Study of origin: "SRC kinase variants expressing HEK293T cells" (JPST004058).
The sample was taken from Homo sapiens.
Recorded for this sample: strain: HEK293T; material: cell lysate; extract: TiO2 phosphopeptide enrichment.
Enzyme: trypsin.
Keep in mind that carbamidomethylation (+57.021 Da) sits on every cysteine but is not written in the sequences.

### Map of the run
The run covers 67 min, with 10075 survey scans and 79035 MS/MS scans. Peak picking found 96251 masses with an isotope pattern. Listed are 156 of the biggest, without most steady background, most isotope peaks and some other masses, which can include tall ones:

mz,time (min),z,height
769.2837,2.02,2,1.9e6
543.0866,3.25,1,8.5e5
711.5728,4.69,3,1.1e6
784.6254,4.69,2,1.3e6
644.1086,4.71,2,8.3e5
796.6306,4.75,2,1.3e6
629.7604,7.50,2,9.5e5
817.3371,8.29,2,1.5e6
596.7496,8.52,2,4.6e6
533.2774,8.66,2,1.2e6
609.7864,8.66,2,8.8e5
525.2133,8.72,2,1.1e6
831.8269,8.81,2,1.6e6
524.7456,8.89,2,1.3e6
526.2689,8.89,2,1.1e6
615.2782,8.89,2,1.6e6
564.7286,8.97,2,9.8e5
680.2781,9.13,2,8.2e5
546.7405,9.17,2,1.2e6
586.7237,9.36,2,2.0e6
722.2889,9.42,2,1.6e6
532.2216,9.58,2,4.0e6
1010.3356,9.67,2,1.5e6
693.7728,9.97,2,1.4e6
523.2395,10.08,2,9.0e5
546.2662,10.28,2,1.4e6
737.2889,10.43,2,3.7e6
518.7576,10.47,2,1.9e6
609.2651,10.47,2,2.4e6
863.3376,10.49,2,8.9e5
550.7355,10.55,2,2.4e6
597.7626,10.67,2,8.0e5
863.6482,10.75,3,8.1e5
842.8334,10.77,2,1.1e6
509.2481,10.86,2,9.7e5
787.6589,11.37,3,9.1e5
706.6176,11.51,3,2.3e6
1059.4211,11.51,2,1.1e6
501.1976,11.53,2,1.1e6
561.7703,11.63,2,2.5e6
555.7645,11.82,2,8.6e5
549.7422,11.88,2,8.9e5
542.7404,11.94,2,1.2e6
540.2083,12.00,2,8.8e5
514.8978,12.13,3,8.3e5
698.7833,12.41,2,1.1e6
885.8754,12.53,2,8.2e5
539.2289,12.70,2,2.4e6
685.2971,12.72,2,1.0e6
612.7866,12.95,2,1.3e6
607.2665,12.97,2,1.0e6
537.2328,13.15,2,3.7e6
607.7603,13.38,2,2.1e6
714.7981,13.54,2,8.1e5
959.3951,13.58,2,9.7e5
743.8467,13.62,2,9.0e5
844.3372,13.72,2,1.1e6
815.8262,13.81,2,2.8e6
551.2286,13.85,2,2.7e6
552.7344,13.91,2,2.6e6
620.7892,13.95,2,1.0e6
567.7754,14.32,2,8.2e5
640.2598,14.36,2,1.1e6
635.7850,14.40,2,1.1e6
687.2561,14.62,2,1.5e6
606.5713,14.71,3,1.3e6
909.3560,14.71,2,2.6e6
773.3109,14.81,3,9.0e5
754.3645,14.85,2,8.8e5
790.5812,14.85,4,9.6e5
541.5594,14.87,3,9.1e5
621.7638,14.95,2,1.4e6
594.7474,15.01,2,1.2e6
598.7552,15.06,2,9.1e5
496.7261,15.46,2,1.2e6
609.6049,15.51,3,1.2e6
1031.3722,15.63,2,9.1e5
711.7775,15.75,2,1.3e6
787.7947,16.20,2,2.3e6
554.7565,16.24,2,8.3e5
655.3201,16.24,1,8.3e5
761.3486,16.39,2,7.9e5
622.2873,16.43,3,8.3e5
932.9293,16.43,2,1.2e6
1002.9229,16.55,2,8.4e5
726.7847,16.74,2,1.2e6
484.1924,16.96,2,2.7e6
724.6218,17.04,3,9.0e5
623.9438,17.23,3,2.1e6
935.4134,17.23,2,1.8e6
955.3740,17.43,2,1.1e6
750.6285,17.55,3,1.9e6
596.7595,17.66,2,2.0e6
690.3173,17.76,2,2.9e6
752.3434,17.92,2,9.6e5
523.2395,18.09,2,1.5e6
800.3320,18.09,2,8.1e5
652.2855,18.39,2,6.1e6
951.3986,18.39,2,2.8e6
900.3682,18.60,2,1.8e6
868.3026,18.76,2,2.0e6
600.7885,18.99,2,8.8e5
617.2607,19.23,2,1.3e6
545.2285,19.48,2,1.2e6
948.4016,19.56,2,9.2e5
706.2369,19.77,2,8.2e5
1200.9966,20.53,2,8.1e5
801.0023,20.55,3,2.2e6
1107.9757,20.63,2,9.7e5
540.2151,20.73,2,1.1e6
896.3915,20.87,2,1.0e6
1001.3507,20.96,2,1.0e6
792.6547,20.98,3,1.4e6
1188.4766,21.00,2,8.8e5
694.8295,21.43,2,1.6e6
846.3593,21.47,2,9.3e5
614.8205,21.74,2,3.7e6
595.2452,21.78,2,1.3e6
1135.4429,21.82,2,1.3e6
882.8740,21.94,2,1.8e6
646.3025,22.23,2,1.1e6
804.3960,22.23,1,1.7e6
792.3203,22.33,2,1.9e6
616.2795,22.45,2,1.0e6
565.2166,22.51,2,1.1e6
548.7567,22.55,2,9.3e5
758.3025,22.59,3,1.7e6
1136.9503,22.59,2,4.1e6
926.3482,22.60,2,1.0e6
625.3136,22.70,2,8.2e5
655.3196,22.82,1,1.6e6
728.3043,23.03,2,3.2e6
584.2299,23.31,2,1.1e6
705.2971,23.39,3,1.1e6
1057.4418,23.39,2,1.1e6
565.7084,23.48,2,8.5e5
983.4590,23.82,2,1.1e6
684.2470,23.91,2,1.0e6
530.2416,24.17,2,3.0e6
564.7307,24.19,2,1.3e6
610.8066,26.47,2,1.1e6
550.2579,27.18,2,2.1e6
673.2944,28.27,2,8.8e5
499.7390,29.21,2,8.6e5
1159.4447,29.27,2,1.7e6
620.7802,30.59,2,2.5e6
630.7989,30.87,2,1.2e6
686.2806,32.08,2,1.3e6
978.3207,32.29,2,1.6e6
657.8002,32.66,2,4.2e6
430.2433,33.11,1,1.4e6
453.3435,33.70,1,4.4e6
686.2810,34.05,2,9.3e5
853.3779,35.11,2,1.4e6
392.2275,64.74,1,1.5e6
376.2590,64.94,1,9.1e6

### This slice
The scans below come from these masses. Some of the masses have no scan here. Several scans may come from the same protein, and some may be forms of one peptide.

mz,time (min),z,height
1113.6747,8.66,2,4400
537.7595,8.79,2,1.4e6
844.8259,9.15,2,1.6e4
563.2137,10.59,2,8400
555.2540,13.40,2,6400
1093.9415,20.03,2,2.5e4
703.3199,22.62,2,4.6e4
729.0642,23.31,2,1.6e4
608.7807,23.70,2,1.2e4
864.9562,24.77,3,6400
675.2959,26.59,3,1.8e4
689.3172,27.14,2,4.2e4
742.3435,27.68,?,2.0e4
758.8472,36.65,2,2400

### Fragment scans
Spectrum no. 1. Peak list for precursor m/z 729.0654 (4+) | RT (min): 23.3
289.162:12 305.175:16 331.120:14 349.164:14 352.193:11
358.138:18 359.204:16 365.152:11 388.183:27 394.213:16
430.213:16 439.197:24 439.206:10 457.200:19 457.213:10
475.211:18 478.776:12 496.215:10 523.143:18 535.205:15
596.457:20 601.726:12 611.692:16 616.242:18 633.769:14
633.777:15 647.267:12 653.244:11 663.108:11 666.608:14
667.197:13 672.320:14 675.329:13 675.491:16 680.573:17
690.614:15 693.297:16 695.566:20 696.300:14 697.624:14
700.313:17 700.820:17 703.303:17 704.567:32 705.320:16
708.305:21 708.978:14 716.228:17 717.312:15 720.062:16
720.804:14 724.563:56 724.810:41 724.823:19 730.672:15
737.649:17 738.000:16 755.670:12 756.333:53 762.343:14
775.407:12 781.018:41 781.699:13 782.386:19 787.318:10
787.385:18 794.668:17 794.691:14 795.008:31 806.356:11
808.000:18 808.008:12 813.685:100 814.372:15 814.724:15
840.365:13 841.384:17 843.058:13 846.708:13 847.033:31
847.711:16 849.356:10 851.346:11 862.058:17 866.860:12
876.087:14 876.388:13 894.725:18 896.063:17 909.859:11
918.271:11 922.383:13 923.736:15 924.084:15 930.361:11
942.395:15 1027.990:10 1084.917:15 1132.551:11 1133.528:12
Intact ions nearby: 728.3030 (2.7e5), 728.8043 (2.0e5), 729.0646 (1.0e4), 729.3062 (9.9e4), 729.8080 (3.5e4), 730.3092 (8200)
Putative IDs: no reliable match

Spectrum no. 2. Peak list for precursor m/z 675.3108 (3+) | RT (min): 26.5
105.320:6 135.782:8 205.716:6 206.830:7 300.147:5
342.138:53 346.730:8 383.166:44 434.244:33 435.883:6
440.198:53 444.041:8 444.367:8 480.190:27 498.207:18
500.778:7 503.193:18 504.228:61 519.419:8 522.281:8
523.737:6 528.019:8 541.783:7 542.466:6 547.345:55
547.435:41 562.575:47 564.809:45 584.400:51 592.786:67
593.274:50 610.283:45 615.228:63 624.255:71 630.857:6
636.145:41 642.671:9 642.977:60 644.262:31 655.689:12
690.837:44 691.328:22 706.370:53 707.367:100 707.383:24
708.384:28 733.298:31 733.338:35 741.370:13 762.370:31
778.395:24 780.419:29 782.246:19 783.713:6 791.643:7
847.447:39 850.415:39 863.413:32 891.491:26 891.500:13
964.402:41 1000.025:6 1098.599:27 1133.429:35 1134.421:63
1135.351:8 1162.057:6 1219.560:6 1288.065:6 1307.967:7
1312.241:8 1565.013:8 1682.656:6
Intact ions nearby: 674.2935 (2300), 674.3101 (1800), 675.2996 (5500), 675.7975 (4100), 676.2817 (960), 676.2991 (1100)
Putative IDs: {"ANNSQEPS(ph)PQLASSVASTR": 0.90}
Matched peaks: y4 (434.244), y7 (707.367), y8 (778.395), y9 (891.491), y13^2+ (690.837), b6 (644.262), b10 (1133.429), y11-H2O (1098.599), y14-H3PO4^2+ (706.370), b12-H3PO4 (1219.560)

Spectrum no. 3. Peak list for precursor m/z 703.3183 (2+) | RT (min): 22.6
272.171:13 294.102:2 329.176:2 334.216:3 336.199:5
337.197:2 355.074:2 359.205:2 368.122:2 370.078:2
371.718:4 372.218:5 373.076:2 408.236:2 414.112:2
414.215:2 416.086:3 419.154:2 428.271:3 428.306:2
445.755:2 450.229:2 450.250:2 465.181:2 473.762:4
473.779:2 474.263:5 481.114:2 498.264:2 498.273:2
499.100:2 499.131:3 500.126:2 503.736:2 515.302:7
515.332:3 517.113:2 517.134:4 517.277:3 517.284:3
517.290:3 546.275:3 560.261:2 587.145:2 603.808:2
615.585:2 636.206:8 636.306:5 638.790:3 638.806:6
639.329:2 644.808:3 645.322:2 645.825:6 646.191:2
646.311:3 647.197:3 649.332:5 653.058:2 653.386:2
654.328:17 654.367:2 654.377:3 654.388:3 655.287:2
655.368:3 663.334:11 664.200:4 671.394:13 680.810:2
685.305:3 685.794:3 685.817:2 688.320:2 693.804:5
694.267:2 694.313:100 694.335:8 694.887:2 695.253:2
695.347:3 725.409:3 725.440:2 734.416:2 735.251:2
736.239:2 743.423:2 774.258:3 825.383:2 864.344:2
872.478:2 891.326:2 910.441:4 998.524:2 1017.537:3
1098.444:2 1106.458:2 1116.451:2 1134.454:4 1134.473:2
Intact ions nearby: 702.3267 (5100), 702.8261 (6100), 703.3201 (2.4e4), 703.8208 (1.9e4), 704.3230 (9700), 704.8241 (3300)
Putative IDs: {"EY(ph)SGFAGVSRPR": 0.98}
Matched peaks: y2 (272.171), y3 (428.271), y4 (515.302), y6 (671.394), y6^2+ (336.199), y7^2+ (371.718), y9^2+ (473.762), y10^2+ (517.284), y11^2+ (638.790), b2 (373.076), b4 (517.134), b5 (664.200), b8 (891.326), b10 (1134.454), y4-NH3 (498.273), y6-H2O (653.386), y6-NH3 (654.367), y7-NH3 (725.409), y8-NH3 (872.478), b5-H2O (646.191), b10-H2O (1116.451), a5 (636.206), a10 (1106.458), prec-H3PO4^2+ (654.328), prec-H2O^2+ (694.313)

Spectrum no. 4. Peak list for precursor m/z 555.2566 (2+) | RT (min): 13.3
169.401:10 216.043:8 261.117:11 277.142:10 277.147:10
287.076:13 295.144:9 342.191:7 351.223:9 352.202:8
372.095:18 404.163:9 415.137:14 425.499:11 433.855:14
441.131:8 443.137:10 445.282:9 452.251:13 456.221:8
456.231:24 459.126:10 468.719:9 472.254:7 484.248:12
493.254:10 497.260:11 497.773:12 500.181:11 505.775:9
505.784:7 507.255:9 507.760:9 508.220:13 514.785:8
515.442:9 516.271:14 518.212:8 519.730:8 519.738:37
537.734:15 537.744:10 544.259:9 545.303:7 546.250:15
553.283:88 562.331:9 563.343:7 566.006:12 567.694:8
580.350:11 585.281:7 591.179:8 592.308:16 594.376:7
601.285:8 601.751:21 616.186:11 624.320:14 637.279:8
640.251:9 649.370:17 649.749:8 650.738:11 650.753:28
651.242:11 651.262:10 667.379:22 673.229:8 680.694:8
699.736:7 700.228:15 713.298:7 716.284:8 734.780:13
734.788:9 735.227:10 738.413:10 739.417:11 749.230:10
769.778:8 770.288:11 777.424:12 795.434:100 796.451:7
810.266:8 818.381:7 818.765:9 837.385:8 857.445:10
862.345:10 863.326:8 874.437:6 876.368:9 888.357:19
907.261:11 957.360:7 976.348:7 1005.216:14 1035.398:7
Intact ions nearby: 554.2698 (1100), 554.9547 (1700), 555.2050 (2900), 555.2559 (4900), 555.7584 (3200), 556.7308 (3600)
Putative IDs: {"AY(ph)GASKTFGK": 0.99}
Matched peaks: y4 (452.251), y5 (580.350), y6 (667.379), y7 (738.413), y8 (795.434), y9^2+ (519.738), b3 (372.095), b4 (443.137), y5-H2O (562.331), y6-H2O (649.370), y8-H2O (777.424), b6-H2O (640.251), b8-H2O (888.357), a2 (287.076), a4 (415.137), prec-H2O^2+ (546.250), int. Y(ph)GAS (459.126), imm. Y(ph) (216.043)

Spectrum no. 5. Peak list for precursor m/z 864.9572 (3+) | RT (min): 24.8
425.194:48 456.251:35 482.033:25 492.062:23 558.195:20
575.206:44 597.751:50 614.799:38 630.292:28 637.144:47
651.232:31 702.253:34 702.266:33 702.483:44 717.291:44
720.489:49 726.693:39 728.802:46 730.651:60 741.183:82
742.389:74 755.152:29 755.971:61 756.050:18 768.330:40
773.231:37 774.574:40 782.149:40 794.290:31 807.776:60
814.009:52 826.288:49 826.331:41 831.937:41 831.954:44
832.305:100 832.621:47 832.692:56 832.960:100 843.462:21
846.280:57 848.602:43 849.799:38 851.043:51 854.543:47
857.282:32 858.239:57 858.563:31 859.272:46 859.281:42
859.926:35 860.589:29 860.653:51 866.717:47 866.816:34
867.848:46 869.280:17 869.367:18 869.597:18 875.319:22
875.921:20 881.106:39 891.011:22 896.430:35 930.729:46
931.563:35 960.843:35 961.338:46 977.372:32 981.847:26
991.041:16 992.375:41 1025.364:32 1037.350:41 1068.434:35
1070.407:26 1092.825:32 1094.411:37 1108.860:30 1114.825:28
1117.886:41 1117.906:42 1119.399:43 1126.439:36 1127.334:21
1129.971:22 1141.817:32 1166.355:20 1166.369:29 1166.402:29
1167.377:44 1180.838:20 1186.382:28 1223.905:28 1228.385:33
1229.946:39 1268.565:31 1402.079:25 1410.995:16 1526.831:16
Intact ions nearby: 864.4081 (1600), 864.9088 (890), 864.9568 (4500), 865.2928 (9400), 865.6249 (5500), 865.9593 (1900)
Putative IDs: {"FNDS(ph)EGDDT(ph)EETEDY(ph)RQFR": 0.45, "FNDS(ph)EGDDTEET(ph)EDY(ph)RQFR": 0.25}
Positional isomers that this scan does not fully resolve.
Matched peaks, taking the likeliest candidate: y5^2+ (425.194), y8^2+ (597.751), y14^2+ (960.843), y15^2+ (1025.364), y16^2+ (1108.860), y17^2+ (1166.369), b5-H3PO4 (575.206), b17-H2O^2+ (1127.334), prec-H3PO4^3+ (832.305), prec-NH3^3+ (859.281), y14^2+ isotope (961.338)

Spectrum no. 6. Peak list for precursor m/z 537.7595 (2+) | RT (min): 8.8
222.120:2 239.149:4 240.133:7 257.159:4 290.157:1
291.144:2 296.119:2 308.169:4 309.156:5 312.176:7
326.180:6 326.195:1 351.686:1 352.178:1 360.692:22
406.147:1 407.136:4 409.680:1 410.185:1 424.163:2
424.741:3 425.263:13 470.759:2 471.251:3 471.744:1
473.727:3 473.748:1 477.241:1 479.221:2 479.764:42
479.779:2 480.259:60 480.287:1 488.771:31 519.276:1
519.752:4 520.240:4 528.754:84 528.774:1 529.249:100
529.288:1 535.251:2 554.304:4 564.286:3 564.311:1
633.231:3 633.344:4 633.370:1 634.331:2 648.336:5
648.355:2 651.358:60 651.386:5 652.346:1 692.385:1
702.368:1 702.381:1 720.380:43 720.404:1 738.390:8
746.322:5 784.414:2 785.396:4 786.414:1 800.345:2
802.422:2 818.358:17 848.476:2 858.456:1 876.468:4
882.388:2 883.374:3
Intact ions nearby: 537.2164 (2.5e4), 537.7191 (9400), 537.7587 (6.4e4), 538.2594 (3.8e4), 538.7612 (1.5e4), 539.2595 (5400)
Putative IDs: {"QKS(ph)PEIHR": 0.99}
Matched peaks: y2 (312.176), y3 (425.263), y4 (554.304), y5 (651.358), y5^2+ (326.180), y6 (818.358), y6^2+ (409.680), y7^2+ (473.727), b2 (257.159), b3 (424.163), y5-H2O (633.344), y5-NH3 (634.331), y6-H3PO4 (720.380), y6-H2O (800.345), y6-H3PO4^2+ (360.692), y7-H3PO4 (848.476), y7-H3PO4^2+ (424.741), b2-H2O (239.149), b2-NH3 (240.133), b3-H2O (406.147), b3-NH3 (407.136), b5-NH3 (633.231), b6-NH3 (746.322), b7-H3PO4 (802.422), b7-H2O (882.388), b7-NH3 (883.374), prec-H3PO4^2+ (488.771), prec-H2O^2+ (528.754), prec-NH3^2+ (529.249), int. PEIH (477.241)

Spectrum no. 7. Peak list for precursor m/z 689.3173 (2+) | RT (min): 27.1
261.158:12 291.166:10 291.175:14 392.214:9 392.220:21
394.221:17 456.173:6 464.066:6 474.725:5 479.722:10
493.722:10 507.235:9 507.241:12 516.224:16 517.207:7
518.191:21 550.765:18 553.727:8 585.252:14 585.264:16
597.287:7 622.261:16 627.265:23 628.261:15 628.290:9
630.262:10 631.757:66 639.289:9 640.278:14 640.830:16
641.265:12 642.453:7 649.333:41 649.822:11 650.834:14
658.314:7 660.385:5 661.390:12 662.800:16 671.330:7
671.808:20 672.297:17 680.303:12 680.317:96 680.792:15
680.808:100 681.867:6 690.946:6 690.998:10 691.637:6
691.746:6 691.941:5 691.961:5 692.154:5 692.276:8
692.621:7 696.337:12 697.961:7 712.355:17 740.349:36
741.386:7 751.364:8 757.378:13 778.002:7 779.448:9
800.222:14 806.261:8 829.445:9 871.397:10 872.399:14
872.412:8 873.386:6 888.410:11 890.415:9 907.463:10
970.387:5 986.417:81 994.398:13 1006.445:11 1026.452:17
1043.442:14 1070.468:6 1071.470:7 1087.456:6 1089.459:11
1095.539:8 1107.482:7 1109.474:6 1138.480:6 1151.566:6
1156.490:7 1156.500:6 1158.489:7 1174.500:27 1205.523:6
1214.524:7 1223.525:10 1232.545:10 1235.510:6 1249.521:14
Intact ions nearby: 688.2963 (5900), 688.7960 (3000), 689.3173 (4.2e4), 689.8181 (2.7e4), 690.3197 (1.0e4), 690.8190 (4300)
Putative IDs: {"RNIY(ph)LMDTSGK": 0.99}
Matched peaks: y3 (291.166), y4 (392.214), y5 (507.241), y7 (751.364), y8 (994.398), y9 (1107.482), b4 (627.265), b5 (740.349), b6 (871.397), b7 (986.417), b8 (1087.456), b9 (1174.500), y9-H2O (1089.459), b9-H2O (1156.490), a5 (712.355), prec-H2O^2+ (680.317), prec-NH3^2+ (680.808)

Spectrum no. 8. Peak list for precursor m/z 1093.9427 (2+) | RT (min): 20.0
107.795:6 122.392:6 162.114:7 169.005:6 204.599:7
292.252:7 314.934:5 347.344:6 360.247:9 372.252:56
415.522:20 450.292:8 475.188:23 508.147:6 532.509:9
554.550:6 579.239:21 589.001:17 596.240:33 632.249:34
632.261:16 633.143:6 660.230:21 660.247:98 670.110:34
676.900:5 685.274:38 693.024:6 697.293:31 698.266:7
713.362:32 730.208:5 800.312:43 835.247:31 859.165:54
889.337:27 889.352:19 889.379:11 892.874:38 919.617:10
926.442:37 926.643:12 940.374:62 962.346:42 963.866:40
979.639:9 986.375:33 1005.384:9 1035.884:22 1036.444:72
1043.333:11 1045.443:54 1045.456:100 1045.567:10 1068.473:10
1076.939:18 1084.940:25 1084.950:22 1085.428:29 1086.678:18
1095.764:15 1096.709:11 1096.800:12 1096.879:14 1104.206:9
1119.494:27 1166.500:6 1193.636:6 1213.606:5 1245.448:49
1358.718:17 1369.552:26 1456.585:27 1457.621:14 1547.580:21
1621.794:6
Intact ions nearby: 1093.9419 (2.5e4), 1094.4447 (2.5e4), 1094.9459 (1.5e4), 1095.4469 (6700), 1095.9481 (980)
Putative IDs: {"SEGEGEAASADDGSLNTS(ph)GAGPK": 0.85}
Matched peaks: y6 (596.240), y7 (697.293), y11 (1068.473), y14 (1369.552), y14^2+ (685.274), y15 (1456.585), y19^2+ (892.874), b7 (660.247), b10 (889.352), y8-H3PO4 (713.362), b9-H2O (800.312), b11-H2O (986.375), b14-H2O (1245.448), a7 (632.249), prec-H2O^2+ (1084.940), prec-NH3^2+ (1085.428)

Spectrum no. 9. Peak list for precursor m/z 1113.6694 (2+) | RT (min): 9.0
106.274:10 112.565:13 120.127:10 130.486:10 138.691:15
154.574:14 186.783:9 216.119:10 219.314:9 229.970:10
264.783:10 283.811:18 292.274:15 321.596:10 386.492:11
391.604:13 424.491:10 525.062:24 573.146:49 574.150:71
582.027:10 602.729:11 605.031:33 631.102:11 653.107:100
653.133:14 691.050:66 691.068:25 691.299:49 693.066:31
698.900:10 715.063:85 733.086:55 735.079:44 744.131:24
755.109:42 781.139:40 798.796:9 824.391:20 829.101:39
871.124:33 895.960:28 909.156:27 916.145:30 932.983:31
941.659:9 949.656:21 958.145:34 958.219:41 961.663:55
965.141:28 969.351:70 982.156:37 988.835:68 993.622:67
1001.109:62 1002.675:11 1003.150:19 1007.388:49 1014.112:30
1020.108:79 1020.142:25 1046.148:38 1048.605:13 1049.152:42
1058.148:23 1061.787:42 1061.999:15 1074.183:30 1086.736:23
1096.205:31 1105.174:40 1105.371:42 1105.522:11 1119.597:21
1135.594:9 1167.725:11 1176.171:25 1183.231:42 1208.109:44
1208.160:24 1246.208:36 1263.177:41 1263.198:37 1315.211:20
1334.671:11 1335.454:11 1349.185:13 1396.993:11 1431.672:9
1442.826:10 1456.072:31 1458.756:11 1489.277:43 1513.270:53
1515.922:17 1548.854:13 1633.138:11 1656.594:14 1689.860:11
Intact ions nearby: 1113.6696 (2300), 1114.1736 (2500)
Putative IDs: unknown

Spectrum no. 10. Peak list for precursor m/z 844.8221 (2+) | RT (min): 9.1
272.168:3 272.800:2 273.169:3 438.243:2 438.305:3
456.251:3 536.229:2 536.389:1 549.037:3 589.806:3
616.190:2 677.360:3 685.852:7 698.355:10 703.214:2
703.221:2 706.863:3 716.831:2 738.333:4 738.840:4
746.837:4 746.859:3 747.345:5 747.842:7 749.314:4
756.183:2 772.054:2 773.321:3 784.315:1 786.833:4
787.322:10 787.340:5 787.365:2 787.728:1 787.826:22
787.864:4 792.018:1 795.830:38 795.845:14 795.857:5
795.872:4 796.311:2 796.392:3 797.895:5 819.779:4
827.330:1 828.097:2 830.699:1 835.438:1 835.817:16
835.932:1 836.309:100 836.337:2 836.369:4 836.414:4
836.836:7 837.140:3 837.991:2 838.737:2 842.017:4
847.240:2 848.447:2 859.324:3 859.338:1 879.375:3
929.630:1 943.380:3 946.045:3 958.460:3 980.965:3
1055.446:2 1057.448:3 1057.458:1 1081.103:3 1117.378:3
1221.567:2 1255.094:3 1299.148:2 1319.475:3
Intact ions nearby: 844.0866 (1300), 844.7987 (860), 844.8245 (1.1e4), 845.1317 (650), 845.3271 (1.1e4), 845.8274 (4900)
Putative IDs: {"QY(ph)SRQSRS(ph)PS(ph)PR": 0.20, "QYS(ph)RQSRS(ph)PS(ph)PR": 0.20, "QYSRQS(ph)RS(ph)PS(ph)PR": 0.10}
Positional isomers that this scan does not fully resolve.
Matched peaks, taking the likeliest candidate: y2 (272.168), y4 (536.229), y5 (703.221), y6 (859.324), y4-H3PO4 (438.243), b8-H3PO4 (1055.446), b10-H3PO4 (1319.475), prec-H3PO4^2+ (795.830), prec-H2O^2+ (835.817), prec-NH3^2+ (836.309)

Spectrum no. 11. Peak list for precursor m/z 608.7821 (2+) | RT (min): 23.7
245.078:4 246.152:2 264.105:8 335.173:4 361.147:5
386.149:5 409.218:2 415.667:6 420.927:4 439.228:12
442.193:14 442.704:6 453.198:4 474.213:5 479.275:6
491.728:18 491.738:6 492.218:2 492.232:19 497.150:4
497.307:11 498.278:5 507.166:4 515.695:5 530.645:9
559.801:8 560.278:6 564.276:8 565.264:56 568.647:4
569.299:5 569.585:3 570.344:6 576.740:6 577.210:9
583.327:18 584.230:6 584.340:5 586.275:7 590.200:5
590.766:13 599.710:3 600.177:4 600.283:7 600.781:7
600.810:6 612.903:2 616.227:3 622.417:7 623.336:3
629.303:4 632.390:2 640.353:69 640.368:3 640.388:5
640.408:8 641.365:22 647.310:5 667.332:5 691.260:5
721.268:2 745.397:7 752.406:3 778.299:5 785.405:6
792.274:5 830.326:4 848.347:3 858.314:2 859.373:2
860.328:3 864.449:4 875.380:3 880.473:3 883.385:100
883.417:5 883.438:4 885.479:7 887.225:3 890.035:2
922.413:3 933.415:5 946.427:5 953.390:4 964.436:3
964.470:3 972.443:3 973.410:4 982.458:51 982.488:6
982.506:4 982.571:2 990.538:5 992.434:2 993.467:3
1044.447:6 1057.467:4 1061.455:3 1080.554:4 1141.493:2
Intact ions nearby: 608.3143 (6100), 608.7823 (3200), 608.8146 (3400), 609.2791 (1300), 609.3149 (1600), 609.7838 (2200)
Putative IDs: {"SFVY(ph)GSHLAR": 0.99}
Matched peaks: y2 (246.152), y5 (583.327), y6 (640.353), y7 (883.385), y7^2+ (442.193), y8 (982.458), y8^2+ (491.728), y9^2+ (565.264), b4 (577.210), b6 (721.268), b7 (858.314), y4-NH3 (479.275), y6-NH3 (623.336), y8-H2O (964.436), b5-H2O (616.227), b8-H2O (953.390), a7 (830.326), prec-H3PO4^2+ (559.801), int. SHLA (409.218), y8^2+ isotope (492.232)

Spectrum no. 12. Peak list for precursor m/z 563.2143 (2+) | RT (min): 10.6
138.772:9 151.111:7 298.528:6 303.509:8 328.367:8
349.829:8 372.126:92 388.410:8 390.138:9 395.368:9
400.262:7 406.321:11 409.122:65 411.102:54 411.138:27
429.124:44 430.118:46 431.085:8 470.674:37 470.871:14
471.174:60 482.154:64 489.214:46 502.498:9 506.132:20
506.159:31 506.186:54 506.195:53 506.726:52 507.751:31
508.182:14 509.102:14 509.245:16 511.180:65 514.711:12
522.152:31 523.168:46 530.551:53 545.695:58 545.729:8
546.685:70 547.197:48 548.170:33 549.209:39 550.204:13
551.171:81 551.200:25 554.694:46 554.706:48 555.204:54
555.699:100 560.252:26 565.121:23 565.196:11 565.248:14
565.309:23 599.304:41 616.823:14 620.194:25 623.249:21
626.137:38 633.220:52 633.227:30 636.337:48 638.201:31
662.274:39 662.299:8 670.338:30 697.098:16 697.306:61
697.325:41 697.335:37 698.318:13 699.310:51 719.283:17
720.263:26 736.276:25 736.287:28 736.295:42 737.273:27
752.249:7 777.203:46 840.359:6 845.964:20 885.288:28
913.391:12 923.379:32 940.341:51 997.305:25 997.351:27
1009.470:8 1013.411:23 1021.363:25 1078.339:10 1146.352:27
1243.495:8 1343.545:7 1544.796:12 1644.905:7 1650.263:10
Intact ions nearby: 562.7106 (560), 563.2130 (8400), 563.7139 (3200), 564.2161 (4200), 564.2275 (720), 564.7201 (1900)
Putative IDs: {"NAY(ph)HAVY(ph)K": 0.99}
Matched peaks: y2 (390.138), y3 (489.214), y4 (560.252), y5 (697.306), y6 (940.341), y6^2+ (470.674), y7^2+ (506.195), b3 (429.124), b6 (736.276), b3-H2O (411.102), b4-H2O (548.170), b5-NH3 (620.194), prec-NH3^2+ (554.694)

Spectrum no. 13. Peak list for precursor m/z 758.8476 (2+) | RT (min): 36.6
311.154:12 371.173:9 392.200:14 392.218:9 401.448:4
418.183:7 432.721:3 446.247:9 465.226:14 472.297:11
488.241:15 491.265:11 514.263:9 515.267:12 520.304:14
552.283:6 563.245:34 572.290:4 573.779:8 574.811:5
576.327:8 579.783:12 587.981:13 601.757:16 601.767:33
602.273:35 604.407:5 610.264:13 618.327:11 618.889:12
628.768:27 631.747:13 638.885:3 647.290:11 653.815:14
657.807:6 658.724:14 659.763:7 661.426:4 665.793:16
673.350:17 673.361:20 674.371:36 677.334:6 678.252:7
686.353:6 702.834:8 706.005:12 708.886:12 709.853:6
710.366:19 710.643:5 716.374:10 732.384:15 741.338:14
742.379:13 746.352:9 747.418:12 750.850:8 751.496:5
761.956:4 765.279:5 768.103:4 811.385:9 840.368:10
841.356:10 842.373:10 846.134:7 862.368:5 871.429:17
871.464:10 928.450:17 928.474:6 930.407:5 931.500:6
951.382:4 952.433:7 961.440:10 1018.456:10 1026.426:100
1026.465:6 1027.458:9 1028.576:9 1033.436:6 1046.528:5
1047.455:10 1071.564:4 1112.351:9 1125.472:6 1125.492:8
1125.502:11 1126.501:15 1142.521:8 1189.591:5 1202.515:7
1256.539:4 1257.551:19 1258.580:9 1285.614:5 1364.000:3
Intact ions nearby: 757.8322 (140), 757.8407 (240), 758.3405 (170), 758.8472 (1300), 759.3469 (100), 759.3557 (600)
Putative IDs: {"IFMVGES(ph)PQVSSR": 0.98}
Matched peaks: y6 (673.361), y7 (840.368), y9 (1026.426), y10 (1125.492), y10^2+ (563.245), y11 (1256.539), y11^2+ (628.768), b3 (392.200), b4 (491.265), b6 (677.334), y7-H3PO4 (742.379), y8-H3PO4 (871.429), y8-H2O (951.382), y9-H3PO4 (928.450), y10-H3PO4^2+ (514.263), y11-H3PO4^2+ (579.783), b7-H3PO4 (746.352), prec-H3PO4^2+ (709.853)

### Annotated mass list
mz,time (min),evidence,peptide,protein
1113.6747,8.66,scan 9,unassigned,-
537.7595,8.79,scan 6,QKS(ph)PEIHR,BCLAF1
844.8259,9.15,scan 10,QY(ph)SRQSRS(ph)PS(ph)PR (only a guess),"CLASRP, if the peptide is right"
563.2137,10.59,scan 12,NAY(ph)HAVY(ph)K,NCKAP1
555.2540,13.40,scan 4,AY(ph)GASKTFGK,RPA1
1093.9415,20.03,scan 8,SEGEGEAASADDGSLNTS(ph)GAGPK,BABAM1
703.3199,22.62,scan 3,EY(ph)SGFAGVSRPR,BCLAF1
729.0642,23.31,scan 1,unassigned,-
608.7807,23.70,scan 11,SFVY(ph)GSHLAR,ZNF316
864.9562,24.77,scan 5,FNDS(ph)EGDDT(ph)EETEDY(ph)RQFR (only a guess),"BCLAF1, if the peptide is right"
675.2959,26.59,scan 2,ANNSQEPS(ph)PQLASSVASTR,PDLIM5
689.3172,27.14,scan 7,RNIY(ph)LMDTSGK,RPA1
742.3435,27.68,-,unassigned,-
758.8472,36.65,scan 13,IFMVGES(ph)PQVSSR,HELB

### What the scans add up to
- Scans 3 and 6: 2 peptides of Bcl-2-associated transcription factor 1 (BCLAF1, Q9NYF8). These scans cover residues 646-653 and 785-796 of its 920 residues. Scan 5 may belong here too.
- Scans 4 and 7: 2 peptides of Replication protein A 70 kDa DNA-binding subunit (RPA1, P27694). These scans cover residues 158-167 and 344-354 of its 616 residues.